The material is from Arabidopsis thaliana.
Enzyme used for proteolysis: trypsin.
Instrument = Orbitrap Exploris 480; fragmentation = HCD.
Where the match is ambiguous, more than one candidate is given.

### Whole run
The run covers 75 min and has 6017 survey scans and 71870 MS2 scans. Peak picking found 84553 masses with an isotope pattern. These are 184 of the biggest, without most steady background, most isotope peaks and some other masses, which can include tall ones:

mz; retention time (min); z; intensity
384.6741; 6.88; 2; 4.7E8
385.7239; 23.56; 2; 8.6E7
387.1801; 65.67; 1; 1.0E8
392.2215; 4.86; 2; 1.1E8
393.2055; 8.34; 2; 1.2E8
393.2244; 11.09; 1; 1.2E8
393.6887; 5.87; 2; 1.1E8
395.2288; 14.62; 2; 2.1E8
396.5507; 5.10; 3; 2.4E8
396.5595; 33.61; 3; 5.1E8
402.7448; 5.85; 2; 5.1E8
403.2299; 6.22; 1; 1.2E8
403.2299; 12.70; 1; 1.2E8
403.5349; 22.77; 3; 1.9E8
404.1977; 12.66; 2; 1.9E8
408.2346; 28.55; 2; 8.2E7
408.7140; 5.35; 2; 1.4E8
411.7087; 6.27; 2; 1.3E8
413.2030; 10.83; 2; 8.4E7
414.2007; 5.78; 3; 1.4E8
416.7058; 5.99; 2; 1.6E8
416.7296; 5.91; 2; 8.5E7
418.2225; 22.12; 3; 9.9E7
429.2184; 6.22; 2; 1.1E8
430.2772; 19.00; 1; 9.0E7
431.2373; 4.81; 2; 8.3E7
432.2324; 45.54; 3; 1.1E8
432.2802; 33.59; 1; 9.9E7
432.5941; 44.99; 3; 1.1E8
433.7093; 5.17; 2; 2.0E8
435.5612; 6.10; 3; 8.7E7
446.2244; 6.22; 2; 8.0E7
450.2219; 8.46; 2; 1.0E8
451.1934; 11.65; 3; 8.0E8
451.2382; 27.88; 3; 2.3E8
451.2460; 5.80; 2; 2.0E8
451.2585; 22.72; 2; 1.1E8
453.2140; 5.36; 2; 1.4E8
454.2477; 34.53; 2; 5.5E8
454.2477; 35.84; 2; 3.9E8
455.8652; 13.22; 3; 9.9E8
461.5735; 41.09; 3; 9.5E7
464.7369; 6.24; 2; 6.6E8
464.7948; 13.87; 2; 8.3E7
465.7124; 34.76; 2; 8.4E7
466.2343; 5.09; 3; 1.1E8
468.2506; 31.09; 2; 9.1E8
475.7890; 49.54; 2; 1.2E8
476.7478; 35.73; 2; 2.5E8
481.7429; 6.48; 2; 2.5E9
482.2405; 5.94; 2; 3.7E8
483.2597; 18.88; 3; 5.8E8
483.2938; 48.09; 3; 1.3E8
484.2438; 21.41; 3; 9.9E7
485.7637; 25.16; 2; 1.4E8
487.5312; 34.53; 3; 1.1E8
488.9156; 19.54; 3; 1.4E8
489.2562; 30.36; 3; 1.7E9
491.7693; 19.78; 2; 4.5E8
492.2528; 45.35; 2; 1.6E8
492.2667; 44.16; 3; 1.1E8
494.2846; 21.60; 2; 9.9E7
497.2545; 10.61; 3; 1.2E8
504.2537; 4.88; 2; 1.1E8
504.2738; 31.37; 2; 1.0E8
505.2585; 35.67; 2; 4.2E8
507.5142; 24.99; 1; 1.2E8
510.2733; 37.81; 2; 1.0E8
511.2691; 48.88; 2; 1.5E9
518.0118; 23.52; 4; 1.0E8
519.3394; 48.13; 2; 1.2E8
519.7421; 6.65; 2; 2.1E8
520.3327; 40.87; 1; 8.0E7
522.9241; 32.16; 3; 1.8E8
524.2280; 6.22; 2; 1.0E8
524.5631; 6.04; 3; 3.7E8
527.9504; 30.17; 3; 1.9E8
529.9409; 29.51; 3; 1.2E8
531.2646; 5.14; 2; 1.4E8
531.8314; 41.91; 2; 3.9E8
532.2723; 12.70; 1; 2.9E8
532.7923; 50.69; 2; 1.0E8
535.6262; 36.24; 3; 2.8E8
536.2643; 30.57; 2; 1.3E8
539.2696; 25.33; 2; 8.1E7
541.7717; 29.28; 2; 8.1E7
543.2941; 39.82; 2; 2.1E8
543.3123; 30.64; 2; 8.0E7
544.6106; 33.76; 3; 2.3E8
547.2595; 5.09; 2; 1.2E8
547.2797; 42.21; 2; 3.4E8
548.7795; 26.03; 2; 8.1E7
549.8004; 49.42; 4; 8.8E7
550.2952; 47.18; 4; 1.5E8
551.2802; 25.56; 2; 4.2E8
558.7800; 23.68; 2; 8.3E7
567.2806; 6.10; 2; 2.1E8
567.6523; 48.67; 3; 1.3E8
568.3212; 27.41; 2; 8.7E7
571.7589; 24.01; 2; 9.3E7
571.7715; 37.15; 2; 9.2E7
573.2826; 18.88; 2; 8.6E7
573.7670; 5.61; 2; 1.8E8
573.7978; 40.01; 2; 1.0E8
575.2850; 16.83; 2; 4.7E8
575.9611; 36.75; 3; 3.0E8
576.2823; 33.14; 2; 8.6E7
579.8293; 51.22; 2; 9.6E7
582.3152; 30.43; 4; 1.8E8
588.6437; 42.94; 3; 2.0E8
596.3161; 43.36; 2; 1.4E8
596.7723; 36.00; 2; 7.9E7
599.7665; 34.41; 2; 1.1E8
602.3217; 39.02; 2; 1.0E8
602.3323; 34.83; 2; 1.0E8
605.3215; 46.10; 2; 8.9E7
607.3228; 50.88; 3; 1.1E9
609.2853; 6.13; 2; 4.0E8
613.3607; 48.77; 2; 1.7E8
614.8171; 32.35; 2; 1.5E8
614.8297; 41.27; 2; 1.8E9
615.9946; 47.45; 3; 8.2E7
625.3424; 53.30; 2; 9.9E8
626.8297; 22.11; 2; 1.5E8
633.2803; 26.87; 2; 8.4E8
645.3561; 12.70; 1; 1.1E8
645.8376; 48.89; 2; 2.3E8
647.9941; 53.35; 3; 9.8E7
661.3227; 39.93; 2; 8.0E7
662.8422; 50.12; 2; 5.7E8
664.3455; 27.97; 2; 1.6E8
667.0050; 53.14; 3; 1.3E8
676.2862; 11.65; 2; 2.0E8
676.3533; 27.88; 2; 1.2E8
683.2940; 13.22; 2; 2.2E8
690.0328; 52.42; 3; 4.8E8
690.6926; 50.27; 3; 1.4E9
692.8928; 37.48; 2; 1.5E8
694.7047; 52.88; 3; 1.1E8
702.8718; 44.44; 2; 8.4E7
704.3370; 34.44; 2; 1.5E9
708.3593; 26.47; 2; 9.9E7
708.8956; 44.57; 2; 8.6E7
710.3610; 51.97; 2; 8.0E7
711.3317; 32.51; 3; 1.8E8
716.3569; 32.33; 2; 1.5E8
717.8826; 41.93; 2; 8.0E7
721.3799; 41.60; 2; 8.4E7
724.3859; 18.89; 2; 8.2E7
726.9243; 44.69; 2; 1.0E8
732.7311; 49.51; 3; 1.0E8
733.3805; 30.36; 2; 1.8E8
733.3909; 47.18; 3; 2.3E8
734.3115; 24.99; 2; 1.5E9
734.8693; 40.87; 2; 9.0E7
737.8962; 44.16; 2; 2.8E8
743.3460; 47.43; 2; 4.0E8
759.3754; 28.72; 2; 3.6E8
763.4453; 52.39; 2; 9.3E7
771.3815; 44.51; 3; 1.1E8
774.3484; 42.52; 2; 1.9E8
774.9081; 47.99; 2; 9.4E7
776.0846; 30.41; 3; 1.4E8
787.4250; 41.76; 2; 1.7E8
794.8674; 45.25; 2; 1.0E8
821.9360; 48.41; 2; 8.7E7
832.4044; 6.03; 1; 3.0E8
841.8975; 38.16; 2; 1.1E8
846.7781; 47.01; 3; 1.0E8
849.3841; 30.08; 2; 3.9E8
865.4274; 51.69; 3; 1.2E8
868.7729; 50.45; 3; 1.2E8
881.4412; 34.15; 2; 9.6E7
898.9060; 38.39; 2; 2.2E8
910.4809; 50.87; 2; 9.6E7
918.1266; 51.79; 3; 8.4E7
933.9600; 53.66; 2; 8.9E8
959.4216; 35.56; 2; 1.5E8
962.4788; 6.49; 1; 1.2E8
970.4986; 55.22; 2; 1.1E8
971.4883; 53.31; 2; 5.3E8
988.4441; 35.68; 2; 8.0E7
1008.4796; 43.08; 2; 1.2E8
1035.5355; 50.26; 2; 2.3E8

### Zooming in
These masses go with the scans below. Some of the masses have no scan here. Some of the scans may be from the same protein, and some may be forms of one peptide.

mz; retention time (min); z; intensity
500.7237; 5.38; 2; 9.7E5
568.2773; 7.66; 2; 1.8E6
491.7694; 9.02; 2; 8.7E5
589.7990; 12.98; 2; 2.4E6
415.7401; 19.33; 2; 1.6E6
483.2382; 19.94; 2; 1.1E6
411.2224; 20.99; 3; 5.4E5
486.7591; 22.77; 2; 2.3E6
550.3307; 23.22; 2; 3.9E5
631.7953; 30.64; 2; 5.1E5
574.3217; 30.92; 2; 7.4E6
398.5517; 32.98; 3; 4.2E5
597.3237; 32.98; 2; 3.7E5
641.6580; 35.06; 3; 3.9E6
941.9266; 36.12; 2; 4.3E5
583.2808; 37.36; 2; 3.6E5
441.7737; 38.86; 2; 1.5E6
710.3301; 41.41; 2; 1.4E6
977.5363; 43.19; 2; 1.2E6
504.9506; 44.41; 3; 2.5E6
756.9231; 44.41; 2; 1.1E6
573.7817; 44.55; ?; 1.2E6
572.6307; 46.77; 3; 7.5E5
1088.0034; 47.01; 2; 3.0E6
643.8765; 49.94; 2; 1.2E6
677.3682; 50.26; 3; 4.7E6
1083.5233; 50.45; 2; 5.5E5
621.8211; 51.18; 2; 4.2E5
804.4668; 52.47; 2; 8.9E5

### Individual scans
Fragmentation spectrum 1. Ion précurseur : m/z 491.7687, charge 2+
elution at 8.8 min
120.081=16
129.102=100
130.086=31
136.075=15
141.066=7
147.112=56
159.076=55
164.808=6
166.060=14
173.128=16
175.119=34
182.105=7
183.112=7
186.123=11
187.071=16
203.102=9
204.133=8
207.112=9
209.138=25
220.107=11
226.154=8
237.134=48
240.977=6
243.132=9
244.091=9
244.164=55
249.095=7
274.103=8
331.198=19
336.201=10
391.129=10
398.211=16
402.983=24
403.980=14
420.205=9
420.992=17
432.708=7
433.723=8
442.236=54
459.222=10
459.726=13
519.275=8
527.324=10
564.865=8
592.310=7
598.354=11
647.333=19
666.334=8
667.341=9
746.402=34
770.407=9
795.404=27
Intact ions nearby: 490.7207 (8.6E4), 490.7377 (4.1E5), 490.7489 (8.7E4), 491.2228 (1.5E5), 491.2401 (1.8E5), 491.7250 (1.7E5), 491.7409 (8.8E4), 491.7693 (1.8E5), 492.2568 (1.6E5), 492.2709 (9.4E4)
Fragment assignments: 147.112: y1 +K, 420.205: y4 +SGE, 519.275: y5 +V, 647.333: y6 +Q, 746.402: y7 +V, 442.236: y8++ +H, 237.134: b2 +VH, 336.201: b3 +V, 129.102: y1-H2O, 130.086: y1-NH3, 433.723: y8-NH3++, 209.138: a2, 274.103: internal SGE
Ranking:
#1 VHVQVSGEK (99%)
Protein: peptidylprolyl isomerase (AN1_LOCUS9475, A0A654EXL8)

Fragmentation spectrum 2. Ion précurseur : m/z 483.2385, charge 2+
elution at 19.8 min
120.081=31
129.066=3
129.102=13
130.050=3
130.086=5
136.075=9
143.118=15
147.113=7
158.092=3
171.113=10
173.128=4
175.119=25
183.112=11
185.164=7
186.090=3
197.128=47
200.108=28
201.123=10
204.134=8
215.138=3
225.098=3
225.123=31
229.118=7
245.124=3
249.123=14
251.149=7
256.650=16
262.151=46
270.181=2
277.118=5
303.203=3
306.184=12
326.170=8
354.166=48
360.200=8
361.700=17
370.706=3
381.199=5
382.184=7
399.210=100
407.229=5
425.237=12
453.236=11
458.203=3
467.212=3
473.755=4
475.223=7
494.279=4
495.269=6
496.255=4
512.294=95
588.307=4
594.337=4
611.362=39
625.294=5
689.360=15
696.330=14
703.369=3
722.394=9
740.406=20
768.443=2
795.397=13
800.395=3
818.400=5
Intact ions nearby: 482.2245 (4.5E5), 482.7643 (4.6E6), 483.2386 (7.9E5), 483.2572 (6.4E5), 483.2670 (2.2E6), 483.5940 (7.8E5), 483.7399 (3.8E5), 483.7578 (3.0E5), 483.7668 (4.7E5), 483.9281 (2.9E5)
Fragment assignments: 175.119: y1 +R, 360.200: y3 +QG, 475.223: y4 +D, 588.307: y5 +I, 689.360: y6 +T, 818.400: y7 +E, 277.118: b2 +FE, 158.092: y1-NH3, 458.203: y4-NH3, 800.395: y7-H2O, 249.123: a2, 120.081: F immonium
Ranking:
#1 FETIDQGR (90%)
Protein: Photosynthetic NDH subunit of subcomplex B 2, chloroplastic (PNSB2, Q94AQ8)

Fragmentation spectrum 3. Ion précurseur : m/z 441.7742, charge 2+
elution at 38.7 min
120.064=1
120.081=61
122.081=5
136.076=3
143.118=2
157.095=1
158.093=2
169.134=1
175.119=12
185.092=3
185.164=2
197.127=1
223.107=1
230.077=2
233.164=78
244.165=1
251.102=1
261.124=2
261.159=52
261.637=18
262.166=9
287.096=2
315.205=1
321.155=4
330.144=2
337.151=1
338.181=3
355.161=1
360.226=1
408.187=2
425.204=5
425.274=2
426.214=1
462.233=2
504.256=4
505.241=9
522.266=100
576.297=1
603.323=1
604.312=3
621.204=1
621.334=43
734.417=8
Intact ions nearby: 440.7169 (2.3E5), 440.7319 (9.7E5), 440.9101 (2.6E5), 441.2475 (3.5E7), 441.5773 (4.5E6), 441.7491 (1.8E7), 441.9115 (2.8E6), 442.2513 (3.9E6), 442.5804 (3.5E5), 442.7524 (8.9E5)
Fragment assignments: none
Ranking: unknown

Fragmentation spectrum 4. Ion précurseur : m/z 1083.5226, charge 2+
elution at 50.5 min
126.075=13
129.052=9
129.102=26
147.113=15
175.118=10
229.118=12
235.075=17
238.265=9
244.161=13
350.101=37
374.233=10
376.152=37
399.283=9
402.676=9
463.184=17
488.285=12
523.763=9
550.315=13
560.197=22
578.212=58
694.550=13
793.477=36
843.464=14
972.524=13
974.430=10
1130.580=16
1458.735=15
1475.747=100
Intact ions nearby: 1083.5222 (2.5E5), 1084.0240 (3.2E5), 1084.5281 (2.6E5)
Fragment assignments: 147.113: y1 +K, 374.233: y3 +NL, 488.285: y4 +N, 843.464: y7 +NLQ, 972.524: y8 +E, 1130.580: y10 +SA, 1475.747: y13 +PTF, 229.118: b2 +DI, 376.152: b3 +M(ox), 463.184: b4 +S, 578.212: b5 +D, 129.102: y1-H2O, 1458.735: y13-NH3, 560.197: b5-H2O, 235.075: internal M(ox)S, 350.101: internal M(ox)SD
Ranking:
#1 DIM(ox)SDIPTFSAENLQNNLK (99%)
Protein: ER membrane protein complex subunit 6 (Q9FGZ2)

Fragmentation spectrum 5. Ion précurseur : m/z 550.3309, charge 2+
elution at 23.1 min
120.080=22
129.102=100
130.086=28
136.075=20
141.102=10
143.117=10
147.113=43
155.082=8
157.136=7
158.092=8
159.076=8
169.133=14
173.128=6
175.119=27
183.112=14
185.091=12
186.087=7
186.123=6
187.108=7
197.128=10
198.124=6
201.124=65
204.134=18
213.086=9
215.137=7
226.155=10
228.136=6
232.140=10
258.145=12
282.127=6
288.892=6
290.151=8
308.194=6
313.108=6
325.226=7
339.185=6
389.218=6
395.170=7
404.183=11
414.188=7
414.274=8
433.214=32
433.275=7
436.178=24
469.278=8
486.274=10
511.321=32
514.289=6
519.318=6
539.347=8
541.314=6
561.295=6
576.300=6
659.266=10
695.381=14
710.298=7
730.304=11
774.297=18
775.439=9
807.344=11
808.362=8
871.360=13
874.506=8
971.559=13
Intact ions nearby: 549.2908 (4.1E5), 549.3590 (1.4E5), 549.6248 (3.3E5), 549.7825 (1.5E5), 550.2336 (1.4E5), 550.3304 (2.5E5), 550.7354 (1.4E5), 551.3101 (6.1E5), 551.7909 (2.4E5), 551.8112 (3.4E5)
Fragment assignments: 433.214: y4, 775.439: y7 +TLK, 874.506: y8 +V, 971.559: y9 +P, 486.274: y9++, 226.155: b2 +KP, 325.226: b3 +V, 539.347: b5 +TL, 215.137: y2-CH4SO, 308.194: b3-NH3
Ranking:
#1 KPVTLKPGIM(ox) (50%)
#2 KPVTLKP(ox)GIM (15%)
Protein: Photosynthetic NDH subunit of subcomplex B 2, chloroplastic (PNSB2, Q94AQ8), if the peptide is right

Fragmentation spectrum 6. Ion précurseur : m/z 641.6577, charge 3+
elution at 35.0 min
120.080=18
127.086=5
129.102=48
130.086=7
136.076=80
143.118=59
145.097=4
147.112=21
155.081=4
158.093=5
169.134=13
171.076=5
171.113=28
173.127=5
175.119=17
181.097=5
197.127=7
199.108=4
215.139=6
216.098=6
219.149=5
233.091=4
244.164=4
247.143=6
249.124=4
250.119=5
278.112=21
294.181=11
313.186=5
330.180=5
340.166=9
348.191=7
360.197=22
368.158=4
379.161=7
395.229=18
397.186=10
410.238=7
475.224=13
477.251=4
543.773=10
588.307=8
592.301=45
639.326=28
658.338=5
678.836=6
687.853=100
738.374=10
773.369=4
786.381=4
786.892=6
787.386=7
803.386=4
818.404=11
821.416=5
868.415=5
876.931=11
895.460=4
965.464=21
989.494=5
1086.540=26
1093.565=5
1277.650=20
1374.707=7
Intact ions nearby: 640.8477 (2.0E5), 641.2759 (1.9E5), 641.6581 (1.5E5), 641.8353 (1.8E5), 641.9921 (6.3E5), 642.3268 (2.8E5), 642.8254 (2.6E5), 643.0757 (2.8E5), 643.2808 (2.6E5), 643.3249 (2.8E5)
Relative to scan 2, this peptide measures about 957.49 Da heavier. The peaks in common include scan 2's y1, y3, y4, y5 and y7.
Fragment assignments: 175.119: y1 +R, 360.197: y3 +QG, 475.224: y4 +D, 588.307: y5 +I, 818.404: y7 +ET, 965.464: y8 +F, 1093.565: y9 +K, 1277.650: y11 +PS, 639.326: y11++, 1374.707: y12 +P, 687.853: y12++, 738.374: y13++ +T, 876.931: y15++ +YN, 171.113: b2 +AV, 158.093: y1-NH3, 786.381: y14-H2O++, 786.892: y14-NH3++, 868.415: y15-NH3++, 143.118: a2, 181.097: internal TP-H2O, 197.127: internal TI-H2O, 199.108: internal TP, 215.139: internal TI, 216.098: internal NT, 250.119: internal YN-CO, 278.112: internal YN, 313.186: internal PSK, 379.161: internal YNT, 410.238: internal PPSK, 120.080: F immonium, 136.076: Y immonium
Ranking:
#1 AVYNTPPSKFETIDQGR (99%)
Protein: Photosynthetic NDH subunit of subcomplex B 2, chloroplastic (PNSB2, Q94AQ8)

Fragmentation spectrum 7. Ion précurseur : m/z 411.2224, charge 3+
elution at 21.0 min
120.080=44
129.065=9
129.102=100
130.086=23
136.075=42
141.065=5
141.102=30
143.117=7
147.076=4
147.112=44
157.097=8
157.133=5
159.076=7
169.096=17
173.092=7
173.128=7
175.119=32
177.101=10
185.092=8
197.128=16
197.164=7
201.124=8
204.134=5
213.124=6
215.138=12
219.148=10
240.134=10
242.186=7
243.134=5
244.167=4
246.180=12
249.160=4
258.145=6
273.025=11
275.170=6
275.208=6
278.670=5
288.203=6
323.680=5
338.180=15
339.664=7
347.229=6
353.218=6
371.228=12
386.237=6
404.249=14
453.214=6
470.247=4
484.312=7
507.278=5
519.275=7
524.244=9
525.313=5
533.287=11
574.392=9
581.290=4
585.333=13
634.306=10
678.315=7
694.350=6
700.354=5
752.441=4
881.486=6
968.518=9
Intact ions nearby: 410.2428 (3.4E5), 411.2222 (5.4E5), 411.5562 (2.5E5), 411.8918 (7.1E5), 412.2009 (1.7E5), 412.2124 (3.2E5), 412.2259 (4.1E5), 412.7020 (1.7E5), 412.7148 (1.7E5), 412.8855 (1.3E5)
Fragment assignments: 147.112: y1 +K, 246.180: y2 +V, 347.229: y3 +T, 404.249: y4 +G, 519.275: y5 +D, 634.306: y6 +D, 242.186: b2 +KI, 371.228: b3 +E, 484.312: b4 +L, 129.102: y1-H2O, 130.086: y1-NH3, 386.237: y4-H2O, 353.218: b3-H2O, 240.134: internal GTV-H2O, 258.145: internal GTV
Ranking:
#1 KIELNDDGTVK (99%)
Protein: 15-cis-phytoene desaturase, chloroplastic/chromoplastic (PDS, Q07356)

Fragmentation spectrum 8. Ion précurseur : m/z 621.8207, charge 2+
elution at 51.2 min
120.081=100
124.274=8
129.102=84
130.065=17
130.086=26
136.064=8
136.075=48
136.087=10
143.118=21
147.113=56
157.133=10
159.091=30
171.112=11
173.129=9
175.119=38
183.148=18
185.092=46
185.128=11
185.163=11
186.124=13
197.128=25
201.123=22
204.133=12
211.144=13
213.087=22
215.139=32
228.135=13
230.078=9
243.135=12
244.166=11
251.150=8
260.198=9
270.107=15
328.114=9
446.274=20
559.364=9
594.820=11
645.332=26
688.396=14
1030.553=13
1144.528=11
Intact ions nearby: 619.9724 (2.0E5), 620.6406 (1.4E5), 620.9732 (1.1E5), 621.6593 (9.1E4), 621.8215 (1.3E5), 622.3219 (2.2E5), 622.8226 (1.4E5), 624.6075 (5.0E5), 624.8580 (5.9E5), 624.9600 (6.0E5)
Fragment assignments: 147.113: y1 +K, 260.198: y2 +L, 446.274: y3 +W, 559.364: y4 +L, 688.396: y5 +E, 1030.553: y8 +DNL, 213.087: b2 +DP, 328.114: b3 +D, 129.102: y1-H2O, 130.086: y1-NH3, 185.092: a2, 159.091: W immonium
Ranking:
#1 DPDNLELWLK (99%)
Protein: Oxaloacetate tautomerase FAHD1, mitochondrial (FAHD1, Q93ZE5)

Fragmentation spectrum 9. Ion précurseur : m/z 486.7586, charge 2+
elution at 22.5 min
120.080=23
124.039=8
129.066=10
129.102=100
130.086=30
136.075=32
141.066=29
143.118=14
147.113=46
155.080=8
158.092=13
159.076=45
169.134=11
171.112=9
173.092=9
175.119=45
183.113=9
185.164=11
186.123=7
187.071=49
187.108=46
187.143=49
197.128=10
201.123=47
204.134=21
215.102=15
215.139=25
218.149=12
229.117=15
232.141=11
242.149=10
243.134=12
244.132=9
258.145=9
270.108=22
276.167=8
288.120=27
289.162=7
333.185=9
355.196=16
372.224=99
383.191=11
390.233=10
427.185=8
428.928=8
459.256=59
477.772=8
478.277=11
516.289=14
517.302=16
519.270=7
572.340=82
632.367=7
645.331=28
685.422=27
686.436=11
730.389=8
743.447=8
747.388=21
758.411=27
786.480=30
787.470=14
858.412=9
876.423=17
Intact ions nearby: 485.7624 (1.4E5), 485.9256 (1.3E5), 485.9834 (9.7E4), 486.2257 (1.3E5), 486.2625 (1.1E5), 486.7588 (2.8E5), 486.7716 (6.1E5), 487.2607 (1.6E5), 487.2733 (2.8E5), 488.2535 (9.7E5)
Fragment assignments: 175.119: y1 +R, 289.162: y2 +N, 516.289: y4 +QV, 645.331: y5 +E, 758.411: y6 +I, 215.102: b2 +DV, 158.092: y1-NH3, 187.108: a2
Ranking:
#1 DVIEQVNR (90%)
Protein: ATPase GET3A (GET3A, Q949M9)
Likely co-fragmented peptide: GETIISPGAK (2+), giving 147.113: y1, 187.071: b2, 218.149: y2, 288.120: b3, 372.224: y4, 459.256: y5, 572.340: y6, 685.422: y7

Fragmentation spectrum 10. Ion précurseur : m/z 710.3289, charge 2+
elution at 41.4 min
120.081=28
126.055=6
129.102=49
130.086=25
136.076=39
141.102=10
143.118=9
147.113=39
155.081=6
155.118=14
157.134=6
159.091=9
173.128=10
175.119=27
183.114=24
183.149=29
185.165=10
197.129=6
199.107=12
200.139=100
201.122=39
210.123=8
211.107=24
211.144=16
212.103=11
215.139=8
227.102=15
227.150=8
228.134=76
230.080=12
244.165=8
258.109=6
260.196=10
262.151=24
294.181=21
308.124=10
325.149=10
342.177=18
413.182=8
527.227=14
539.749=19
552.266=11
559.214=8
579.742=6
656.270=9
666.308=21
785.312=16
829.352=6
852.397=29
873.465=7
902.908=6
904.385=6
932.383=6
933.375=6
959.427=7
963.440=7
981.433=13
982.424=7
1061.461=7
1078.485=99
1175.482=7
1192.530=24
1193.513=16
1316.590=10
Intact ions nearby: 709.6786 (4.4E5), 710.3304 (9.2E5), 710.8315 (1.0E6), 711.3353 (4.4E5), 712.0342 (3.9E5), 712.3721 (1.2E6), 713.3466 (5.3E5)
Fragment assignments: 147.113: y1 +K, 294.181: y2 +F, 552.266: y4 +EE, 666.308: y5 +N, 852.397: y6 +W, 981.433: y7 +E, 1078.485: y8 +P, 539.749: y8++, 1192.530: y9 +N, 228.134: b2 +NL, 342.177: b3 +N, 129.102: y1-H2O, 130.086: y1-NH3, 1061.461: y8-NH3, 210.123: b2-H2O, 211.107: b2-NH3, 325.149: b3-NH3, 200.139: a2, 199.107: internal PE-CO, 212.103: internal NP, 227.102: internal PE, 413.182: internal PEW, 527.227: internal NPEW, 559.214: internal EWNE, 656.270: internal PEWNE, 785.312: internal PEWNEE, 120.081: F immonium, 159.091: W immonium
Ranking:
#1 NLNPEWNEEFK (99%)
Protein: Synaptotagmin-1 (SYT1, Q9SKR2)

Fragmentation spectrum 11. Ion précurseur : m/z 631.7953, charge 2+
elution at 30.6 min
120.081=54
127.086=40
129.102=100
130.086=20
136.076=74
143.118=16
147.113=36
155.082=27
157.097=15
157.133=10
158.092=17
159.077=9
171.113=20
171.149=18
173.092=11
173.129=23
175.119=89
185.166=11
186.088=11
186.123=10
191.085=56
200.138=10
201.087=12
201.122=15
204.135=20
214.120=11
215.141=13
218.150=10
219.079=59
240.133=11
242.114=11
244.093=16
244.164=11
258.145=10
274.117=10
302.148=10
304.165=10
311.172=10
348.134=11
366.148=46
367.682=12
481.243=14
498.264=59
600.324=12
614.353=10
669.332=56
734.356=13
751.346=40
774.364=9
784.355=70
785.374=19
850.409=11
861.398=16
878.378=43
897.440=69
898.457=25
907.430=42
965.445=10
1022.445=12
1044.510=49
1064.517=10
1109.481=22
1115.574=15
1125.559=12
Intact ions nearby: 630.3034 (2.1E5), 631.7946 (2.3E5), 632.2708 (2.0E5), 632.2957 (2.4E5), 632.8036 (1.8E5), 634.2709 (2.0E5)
Fragment assignments: 175.119: y1 +R, 304.165: y2 +E, 498.264: y4 +PP, 669.332: y6 +GN, 784.355: y7 +D, 897.440: y8 +L, 1044.510: y9 +F, 219.079: b2 +M(ox)A, 366.148: b3 +F, 158.092: y1-NH3, 481.243: y4-NH3, 155.082: b2-CH4SO, 302.148: b3-CH4SO, 348.134: b3-H2O, 191.085: a2, 120.081: F immonium
Ranking:
#1 M(ox)AFLDGNPPER (99%)
Protein: 15-cis-phytoene desaturase, chloroplastic/chromoplastic (PDS, Q07356)

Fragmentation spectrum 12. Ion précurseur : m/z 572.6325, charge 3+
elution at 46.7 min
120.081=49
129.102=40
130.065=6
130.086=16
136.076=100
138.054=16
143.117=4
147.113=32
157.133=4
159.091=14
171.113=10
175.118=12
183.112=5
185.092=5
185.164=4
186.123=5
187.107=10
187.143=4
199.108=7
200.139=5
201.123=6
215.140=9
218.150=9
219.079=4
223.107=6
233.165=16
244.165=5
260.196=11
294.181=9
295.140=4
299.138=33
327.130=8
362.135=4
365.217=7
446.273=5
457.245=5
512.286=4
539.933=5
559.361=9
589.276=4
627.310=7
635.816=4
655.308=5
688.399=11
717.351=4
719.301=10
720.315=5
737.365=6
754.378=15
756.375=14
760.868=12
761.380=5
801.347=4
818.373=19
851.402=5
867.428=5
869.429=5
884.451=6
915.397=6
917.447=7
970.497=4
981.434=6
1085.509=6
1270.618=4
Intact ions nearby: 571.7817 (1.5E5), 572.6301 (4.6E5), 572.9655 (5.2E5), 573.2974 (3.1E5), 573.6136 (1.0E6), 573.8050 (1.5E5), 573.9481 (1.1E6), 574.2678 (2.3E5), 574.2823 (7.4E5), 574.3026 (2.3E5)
Relative to scan 8, the neutral mass is about 473.25 Da heavier. The peaks in common include scan 8's y1, y2, y3, y4 and y5. Moved by the same mass: that scan's b3 to 801.347 (b7 here).
Fragment assignments: 147.113: y1 +K, 260.196: y2 +L, 446.273: y3 +W, 559.361: y4 +L, 688.399: y5 +E, 219.079: b2 +AM(ox), 589.276: b5 +VRD, 295.140: b5++, 801.347: b7 +PD, 915.397: b8 +N, 1270.618: b11 +LEL, 635.816: b11++, 129.102: y1-H2O, 130.086: y1-NH3, 851.402: b8-CH4SO, 159.091: W immonium
Ranking:
#1 AM(ox)VRDPDNLELWLK (99%)
Protein: Oxaloacetate tautomerase FAHD1, mitochondrial (FAHD1, Q93ZE5)
Likely co-fragmented peptide: TPSYGKDTLEDFFAK (3+), giving 199.108: b2, 218.150: y2, 365.217: y3, 512.286: y4, 627.310: y5, 1085.509: y9

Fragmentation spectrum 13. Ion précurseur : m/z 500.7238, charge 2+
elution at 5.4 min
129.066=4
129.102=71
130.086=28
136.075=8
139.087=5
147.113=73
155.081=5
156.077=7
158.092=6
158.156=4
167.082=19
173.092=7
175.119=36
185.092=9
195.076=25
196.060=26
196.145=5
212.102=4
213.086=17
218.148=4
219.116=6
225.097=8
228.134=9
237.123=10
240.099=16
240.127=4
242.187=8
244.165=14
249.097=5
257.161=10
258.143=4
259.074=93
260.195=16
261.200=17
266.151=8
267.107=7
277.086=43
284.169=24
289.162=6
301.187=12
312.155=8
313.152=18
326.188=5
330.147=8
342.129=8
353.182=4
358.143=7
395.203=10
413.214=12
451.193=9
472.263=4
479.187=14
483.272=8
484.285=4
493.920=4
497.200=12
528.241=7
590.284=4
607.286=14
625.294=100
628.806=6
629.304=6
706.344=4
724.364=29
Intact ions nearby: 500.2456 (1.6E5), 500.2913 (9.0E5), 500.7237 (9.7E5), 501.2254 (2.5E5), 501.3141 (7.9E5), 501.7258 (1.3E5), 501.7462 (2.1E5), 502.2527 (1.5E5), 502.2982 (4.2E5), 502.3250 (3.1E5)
Fragment assignments: 147.113: y1 +K, 284.169: y2 +H, 413.214: y3 +E, 528.241: y4 +D, 625.294: y5 +P, 313.152: y5++, 724.364: y6 +V, 277.086: b2 +EM(ox), 129.102: y1-H2O, 130.086: y1-NH3, 395.203: y3-H2O, 607.286: y5-H2O, 213.086: b2-CH4SO, 259.074: b2-H2O, 312.155: b3-CH4SO, 358.143: b3-H2O, 249.097: internal EH-H2O, 267.107: internal EH, 342.129: internal PDE, 479.187: internal PDEH
Ranking:
#1 EM(ox)VPDEHK (99%)
Protein: Synaptotagmin-1 (SYT1, Q9SKR2)

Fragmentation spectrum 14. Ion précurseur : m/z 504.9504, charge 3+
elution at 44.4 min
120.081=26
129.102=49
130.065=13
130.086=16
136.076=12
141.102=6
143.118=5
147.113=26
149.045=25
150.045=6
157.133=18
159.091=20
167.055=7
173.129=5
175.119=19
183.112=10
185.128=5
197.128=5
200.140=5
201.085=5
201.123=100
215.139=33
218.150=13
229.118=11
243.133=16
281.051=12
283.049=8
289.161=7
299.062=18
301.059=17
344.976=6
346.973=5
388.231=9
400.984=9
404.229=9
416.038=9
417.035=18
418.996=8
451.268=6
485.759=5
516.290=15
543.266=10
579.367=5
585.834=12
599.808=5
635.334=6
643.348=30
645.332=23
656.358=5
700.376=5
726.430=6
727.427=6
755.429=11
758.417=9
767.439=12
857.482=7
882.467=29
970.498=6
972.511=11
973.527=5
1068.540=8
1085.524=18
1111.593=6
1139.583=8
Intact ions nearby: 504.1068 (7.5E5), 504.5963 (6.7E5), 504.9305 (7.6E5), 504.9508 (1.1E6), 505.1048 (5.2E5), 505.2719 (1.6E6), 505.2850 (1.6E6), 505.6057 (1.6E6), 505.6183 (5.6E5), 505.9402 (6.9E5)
Against scan 9, this peptide measures about 540.33 Da heavier. Shared peaks include scan 9's y1, y2, y4, y5 and y6. Moved by the same mass: that scan's b2 to 755.429 (b7 here).
Fragment assignments: 175.119: y1 +R, 289.161: y2 +N, 388.231: y3 +V, 516.290: y4 +Q, 645.332: y5 +E, 758.417: y6 +I, 857.482: y7 +V, 972.511: y8 +D, 700.376: y12++, 243.133: b2 +LE, 656.358: b6, 755.429: b7 +V, 215.139: a2
Ranking:
#1 LEGLKDVIEQVNR (99%)
Protein: ATPase GET3A (GET3A, Q949M9)

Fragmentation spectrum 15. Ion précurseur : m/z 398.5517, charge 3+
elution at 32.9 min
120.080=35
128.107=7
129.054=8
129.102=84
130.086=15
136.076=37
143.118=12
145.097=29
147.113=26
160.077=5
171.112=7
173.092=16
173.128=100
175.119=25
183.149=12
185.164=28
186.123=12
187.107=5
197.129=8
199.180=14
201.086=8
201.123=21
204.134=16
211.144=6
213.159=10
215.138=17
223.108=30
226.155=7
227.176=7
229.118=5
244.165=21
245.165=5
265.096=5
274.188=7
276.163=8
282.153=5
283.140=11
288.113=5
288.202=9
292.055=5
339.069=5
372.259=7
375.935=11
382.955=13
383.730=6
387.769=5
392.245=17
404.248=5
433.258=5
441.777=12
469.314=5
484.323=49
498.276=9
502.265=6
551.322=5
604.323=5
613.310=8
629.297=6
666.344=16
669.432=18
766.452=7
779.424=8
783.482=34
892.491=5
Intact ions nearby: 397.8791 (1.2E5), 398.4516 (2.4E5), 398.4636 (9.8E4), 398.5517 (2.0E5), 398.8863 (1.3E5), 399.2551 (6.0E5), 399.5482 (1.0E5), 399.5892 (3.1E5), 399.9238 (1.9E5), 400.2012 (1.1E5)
Fragment assignments: 147.113: y1 +K, 404.248: y3 +KE, 551.322: y4 +F, 276.163: y4++, 666.344: y5 +D, 779.424: y6 +I, 173.092: b2 +TA, 129.102: y1-H2O, 130.086: y1-NH3, 145.097: a2, 120.080: F immonium
Ranking:
#1 TAELIDFKEK (99%)
Protein: Cystathionine gamma-synthase 1, chloroplastic (CGS1, P55217)

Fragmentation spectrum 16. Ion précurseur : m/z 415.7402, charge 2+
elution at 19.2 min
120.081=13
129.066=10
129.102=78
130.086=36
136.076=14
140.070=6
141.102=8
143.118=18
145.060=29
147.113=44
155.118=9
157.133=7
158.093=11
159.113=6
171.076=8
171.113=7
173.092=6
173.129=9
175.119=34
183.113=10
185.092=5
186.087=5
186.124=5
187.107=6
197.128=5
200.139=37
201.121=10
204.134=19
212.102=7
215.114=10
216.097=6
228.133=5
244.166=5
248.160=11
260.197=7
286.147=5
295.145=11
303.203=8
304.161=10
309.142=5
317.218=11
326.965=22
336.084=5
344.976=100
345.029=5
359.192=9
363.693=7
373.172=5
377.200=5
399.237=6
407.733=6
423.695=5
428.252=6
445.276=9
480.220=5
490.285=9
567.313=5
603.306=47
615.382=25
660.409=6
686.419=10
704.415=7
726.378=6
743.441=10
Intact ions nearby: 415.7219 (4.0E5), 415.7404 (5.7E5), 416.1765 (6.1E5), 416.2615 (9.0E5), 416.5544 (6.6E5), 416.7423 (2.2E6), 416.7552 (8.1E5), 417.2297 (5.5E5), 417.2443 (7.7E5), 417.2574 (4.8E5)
Fragment assignments: 147.113: y1 +K, 260.197: y2 +L, 317.218: y3 +G, 445.276: y4 +Q, 615.382: y6 +GI, 686.419: y7 +A, 743.441: y8 +G, 145.060: b2 +SG, 216.097: b3 +A, 129.102: y1-H2O, 130.086: y1-NH3, 428.252: y4-NH3, 186.087: internal GAG
Ranking:
#1 SGAGIQGLK (99%)
Protein: Photosynthetic NDH subunit of subcomplex B 2, chloroplastic (PNSB2, Q94AQ8)

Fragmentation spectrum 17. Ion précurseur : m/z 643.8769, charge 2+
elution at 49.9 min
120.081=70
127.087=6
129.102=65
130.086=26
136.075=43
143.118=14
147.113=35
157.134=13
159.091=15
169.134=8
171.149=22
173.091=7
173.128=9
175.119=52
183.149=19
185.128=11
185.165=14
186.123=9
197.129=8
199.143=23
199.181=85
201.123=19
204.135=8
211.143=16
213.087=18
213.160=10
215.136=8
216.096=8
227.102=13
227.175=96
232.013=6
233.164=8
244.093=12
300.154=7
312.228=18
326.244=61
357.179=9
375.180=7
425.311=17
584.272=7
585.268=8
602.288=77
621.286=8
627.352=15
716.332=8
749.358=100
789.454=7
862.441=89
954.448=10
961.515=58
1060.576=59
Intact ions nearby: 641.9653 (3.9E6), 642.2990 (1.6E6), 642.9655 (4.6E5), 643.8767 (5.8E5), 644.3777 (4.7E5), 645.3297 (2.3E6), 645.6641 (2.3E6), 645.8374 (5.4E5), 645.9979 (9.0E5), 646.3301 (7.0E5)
Fragment assignments: 175.119: y1 +R, 602.288: y6, 749.358: y7 +F, 375.180: y7++, 862.441: y8 +I, 961.515: y9 +V, 1060.576: y10 +V, 227.175: b2 +LI, 326.244: b3 +V, 425.311: b4 +V, 584.272: y6-H2O, 585.268: y6-NH3, 199.181: a2, 171.149: internal VV-CO, 185.165: internal IV-CO, 199.143: internal VV, 213.160: internal IV, 244.093: internal GGE, 312.228: internal IVV, 120.081: F immonium
Ranking:
#1 LIVVIFPSGGER (99%)
Protein: Bifunctional L-3-cyanoalanine synthase/cysteine synthase D1 (CYSD1, Q9S6Z7) (or a close relative)

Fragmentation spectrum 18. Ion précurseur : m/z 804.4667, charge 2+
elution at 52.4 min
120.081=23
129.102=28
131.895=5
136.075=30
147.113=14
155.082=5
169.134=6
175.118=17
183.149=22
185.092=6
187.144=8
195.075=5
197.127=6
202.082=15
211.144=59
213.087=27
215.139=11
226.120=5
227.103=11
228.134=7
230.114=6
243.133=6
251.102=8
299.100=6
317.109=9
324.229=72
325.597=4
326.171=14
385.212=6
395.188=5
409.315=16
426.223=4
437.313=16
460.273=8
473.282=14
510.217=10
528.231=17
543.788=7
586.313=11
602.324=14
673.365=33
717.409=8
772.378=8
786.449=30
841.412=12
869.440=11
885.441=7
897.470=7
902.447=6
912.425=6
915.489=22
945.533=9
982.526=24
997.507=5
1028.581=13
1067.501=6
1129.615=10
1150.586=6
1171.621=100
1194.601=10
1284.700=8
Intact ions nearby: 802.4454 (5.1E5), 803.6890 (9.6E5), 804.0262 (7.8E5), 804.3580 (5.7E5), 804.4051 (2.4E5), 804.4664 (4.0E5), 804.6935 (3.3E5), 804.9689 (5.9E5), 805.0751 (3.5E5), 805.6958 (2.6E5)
Fragment assignments: 147.113: y1 +K, 460.273: y4 +EAL, 717.409: y7 +TGV, 945.533: y9 +EV, 1171.621: y11 +PE, 586.313: y11++, 1284.700: y12 +L, 211.144: b2 +LP, 324.229: b3 +L, 437.313: b4 +L, 129.102: y1-H2O, 183.149: a2, 409.315: a4
Ranking:
#1 LPLLPEEVTGVEALK (99%)
Protein: ATPase GET3A (GET3A, Q949M9)

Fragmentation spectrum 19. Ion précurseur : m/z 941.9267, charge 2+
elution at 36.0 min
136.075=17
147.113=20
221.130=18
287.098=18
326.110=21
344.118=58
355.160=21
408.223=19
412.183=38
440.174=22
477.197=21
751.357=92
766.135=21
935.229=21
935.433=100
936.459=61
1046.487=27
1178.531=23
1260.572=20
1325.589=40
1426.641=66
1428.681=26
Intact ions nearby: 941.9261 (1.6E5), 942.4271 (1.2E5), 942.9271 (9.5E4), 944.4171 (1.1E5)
Fragment assignments: 147.113: y1 +K, 751.357: y6, 935.433: y8 +PS, 1178.531: y10 +DQ, 1325.589: y11 +F, 1426.641: y12 +T, 287.098: b3 +GDN, 344.118: b4 +G, 1046.487: y9-NH3, 326.110: b4-H2O, 440.174: b5-NH3, 477.197: internal PSYE, 136.075: Y immonium
Ranking:
#1 GDNGITFDQPSPSYEQK (99%)
Protein: Phytanoyl-CoA dioxygenase (PAHX, Q9ZVF6)

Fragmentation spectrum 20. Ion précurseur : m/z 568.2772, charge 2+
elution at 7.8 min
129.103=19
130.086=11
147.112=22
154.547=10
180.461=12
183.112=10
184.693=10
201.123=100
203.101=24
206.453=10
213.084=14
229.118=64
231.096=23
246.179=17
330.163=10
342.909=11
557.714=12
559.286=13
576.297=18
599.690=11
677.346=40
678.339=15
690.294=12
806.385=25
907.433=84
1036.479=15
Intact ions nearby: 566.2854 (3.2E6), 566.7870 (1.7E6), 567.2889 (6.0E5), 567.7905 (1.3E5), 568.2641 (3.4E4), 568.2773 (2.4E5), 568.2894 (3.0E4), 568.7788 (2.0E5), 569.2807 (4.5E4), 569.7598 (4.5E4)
Fragment assignments: 147.112: y1 +K, 246.179: y2 +V, 576.297: y5 +SNE, 677.346: y6 +T, 806.385: y7 +E, 907.433: y8 +T, 1036.479: y9 +E, 229.118: b2 +VE, 330.163: b3 +T, 129.103: y1-H2O, 130.086: y1-NH3, 201.123: a2, 203.101: internal ET-CO, 213.084: internal ET-H2O, 231.096: internal ET
Ranking:
#1 VETETSNEVK (99%)
Protein: peptidylprolyl isomerase (AN1_LOCUS9475, A0A654EXL8)

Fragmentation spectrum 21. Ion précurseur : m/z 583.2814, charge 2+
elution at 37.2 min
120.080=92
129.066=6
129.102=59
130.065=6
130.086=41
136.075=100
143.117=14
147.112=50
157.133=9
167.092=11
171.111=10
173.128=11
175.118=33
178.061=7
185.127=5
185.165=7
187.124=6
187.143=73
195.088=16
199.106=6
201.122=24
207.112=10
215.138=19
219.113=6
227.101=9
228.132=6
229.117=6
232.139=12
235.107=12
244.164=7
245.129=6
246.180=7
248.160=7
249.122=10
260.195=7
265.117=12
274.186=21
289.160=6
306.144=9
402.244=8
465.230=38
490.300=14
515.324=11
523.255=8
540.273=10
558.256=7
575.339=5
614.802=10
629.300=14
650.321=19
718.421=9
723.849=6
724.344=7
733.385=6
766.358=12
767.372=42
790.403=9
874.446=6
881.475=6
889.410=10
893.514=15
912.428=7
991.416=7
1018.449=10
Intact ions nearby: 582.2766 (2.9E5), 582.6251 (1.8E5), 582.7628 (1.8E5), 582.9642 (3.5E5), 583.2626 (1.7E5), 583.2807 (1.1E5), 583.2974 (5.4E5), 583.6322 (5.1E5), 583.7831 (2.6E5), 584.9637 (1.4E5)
Fragment assignments: 147.112: y1 +K, 246.180: y2 +V, 490.300: y4 +PF, 733.385: y7 +GAD, 790.403: y8 +G, 229.117: b2 +DL, 129.102: y1-H2O, 130.086: y1-NH3, 201.122: a2, 120.080: F immonium
Ranking:
#1 DLM(ox)GGADPFVK (99%)
Protein: Synaptotagmin-1 (SYT1, Q9SKR2)

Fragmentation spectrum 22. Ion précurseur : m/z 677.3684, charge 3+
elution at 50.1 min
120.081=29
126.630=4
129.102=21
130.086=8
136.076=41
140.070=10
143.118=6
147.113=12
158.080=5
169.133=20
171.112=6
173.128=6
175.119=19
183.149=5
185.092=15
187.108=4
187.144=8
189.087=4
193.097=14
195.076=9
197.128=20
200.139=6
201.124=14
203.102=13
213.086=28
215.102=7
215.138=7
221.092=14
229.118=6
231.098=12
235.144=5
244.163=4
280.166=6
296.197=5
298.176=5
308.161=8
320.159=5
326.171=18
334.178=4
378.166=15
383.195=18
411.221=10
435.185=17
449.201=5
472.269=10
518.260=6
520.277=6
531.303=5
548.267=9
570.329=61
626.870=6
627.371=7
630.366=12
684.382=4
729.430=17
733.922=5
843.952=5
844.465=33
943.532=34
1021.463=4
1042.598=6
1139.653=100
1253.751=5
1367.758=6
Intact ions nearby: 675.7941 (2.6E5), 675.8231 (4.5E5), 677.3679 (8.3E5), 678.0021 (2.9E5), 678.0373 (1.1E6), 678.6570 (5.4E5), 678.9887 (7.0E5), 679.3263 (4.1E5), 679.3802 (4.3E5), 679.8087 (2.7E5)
Fragment assignments: 175.119: y1 +R, 531.303: y4 +NNK, 630.366: y5 +V, 729.430: y6 +V, 844.465: y7 +D, 943.532: y8 +V, 472.269: y8++, 1042.598: y9 +V, 1139.653: y10 +P, 570.329: y10++, 626.870: y11++ +I, 1367.758: y12 +D, 684.382: y12++, 733.922: y13++ +V, 843.952: y15++ +GY, 231.098: b2 +ET, 213.086: b2-H2O, 326.171: b3-H2O, 383.195: b4-H2O, 203.102: a2, 143.118: internal LG-CO, 169.133: internal PV-CO, 171.112: internal LG, 187.108: internal VD-CO, 187.144: internal TL-CO, 193.097: internal GY-CO, 197.128: internal PV, 201.124: internal DI-CO, 215.102: internal VD, 215.138: internal TL, 221.092: internal GY, 229.118: internal DI, 296.197: internal PVV, 320.159: internal GYV, 334.178: internal LGY, 378.166: internal YVD, 411.221: internal PVVD, 435.185: internal GYVD, 136.076: Y immonium, 627.371: y11++ 13C
Ranking:
#1 ETLGYVDIPVVDVVNNKR (99%)
Protein: Synaptotagmin-1 (SYT1, Q9SKR2)

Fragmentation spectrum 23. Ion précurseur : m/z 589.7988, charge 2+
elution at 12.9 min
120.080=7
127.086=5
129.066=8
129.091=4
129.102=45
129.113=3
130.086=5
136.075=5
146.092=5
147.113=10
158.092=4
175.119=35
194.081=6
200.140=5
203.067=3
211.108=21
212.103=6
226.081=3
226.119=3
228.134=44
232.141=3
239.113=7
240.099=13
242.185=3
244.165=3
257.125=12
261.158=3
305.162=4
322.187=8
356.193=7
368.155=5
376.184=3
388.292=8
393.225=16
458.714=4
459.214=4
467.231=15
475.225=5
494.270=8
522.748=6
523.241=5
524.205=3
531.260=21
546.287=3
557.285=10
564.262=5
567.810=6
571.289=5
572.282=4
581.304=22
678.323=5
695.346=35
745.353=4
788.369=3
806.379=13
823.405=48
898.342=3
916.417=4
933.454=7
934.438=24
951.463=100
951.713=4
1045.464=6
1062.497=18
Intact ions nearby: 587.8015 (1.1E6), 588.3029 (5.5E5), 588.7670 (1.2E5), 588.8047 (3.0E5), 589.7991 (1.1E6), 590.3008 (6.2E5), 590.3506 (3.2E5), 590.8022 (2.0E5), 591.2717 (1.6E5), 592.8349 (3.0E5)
Fragment assignments: 175.119: y1 +R, 322.187: y2 +F, 393.225: y3 +A, 494.270: y4 +T, 581.304: y5 +S, 695.346: y6 +N, 823.405: y7 +Q, 951.463: y8 +Q, 228.134: b2 +VQ, 356.193: b3 +Q, 158.092: y1-NH3, 305.162: y2-NH3, 678.323: y6-NH3, 806.379: y7-NH3, 933.454: y8-H2O, 934.438: y8-NH3, 1062.497: y9-NH3, 531.260: y9-H2O++, 211.108: b2-NH3, 200.140: a2, 257.125: internal QQ, 120.080: F immonium, 129.113: R immonium
Ranking:
#1 VQQQNSTAFR (99%)
Protein: Cystathionine gamma-synthase 1, chloroplastic (CGS1, P55217)

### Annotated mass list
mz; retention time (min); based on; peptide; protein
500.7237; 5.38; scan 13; EM(ox)VPDEHK; SYT1
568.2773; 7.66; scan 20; VETETSNEVK; peptidylprolyl isomerase (A0A654EXL8)
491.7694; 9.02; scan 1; VHVQVSGEK; peptidylprolyl isomerase (A0A654EXL8)
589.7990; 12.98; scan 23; VQQQNSTAFR; CGS1
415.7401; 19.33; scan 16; SGAGIQGLK; PNSB2
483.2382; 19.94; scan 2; FETIDQGR; PNSB2
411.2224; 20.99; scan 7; KIELNDDGTVK; PDS
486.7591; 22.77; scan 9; DVIEQVNR; GET3A
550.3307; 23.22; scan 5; KPVTLKPGIM(ox) (uncertain); PNSB2, if the peptide is right
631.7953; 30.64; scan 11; M(ox)AFLDGNPPER; PDS
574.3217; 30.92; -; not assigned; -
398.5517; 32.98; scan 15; TAELIDFKEK; CGS1
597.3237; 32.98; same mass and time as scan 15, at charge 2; TAELIDFKEK; CGS1
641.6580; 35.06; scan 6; AVYNTPPSKFETIDQGR; PNSB2
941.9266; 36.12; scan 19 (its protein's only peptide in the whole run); GDNGITFDQPSPSYEQK; PAHX (rests on one peptide)
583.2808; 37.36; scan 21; DLM(ox)GGADPFVK; SYT1
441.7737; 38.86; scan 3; not assigned; -
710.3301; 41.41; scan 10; NLNPEWNEEFK; SYT1
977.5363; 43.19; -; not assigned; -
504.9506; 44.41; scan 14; LEGLKDVIEQVNR; GET3A
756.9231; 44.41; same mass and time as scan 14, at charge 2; LEGLKDVIEQVNR; GET3A
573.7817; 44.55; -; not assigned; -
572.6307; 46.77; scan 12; AM(ox)VRDPDNLELWLK; FAHD1
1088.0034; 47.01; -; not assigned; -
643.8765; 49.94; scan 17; LIVVIFPSGGER; CYSD1 (or a close relative)
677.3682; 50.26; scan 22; ETLGYVDIPVVDVVNNKR; SYT1
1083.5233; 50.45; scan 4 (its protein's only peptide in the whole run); DIM(ox)SDIPTFSAENLQNNLK; ER membrane protein complex subunit 6 (Q9FGZ2) (rests on one peptide)
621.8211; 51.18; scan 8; DPDNLELWLK; FAHD1
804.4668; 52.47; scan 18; LPLLPEEVTGVEALK; GET3A

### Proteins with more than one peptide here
- Scans 1 and 20: 2 peptides of peptidylprolyl isomerase (AN1_LOCUS9475, A0A654EXL8). These scans cover residues 83-101 of its 207 residues.
- Scans 2, 6 and 16: 3 peptides of Photosynthetic NDH subunit of subcomplex B 2, chloroplastic (PNSB2, Q94AQ8). These scans cover residues 191-199 and 269-285 of its 348 residues. Scan 5 may belong here too.
- Scans 7 and 11: 2 peptides of 15-cis-phytoene desaturase, chloroplastic/chromoplastic (PDS, Q07356). These scans cover residues 298-308 and 332-342 of its 566 residues.
- Scans 8 and 12: 2 peptides of Oxaloacetate tautomerase FAHD1, mitochondrial (FAHD1, Q93ZE5). These scans cover residues 134-147 of its 223 residues.
- Scans 9, 14 and 18: 3 peptides of ATPase GET3A (GET3A, Q949M9). These scans cover residues 197-209 and 293-307 of its 353 residues.
- Scans 10, 13, 21 and 22: 4 peptides of Synaptotagmin-1 (SYT1, Q9SKR2). These scans cover residues 276-286, 305-315, 351-358 and 499-516 of its 541 residues.
- Scans 15 and 23: 2 peptides of Cystathionine gamma-synthase 1, chloroplastic (CGS1, P55217). These scans cover residues 210-219 and 432-441 of its 563 residues.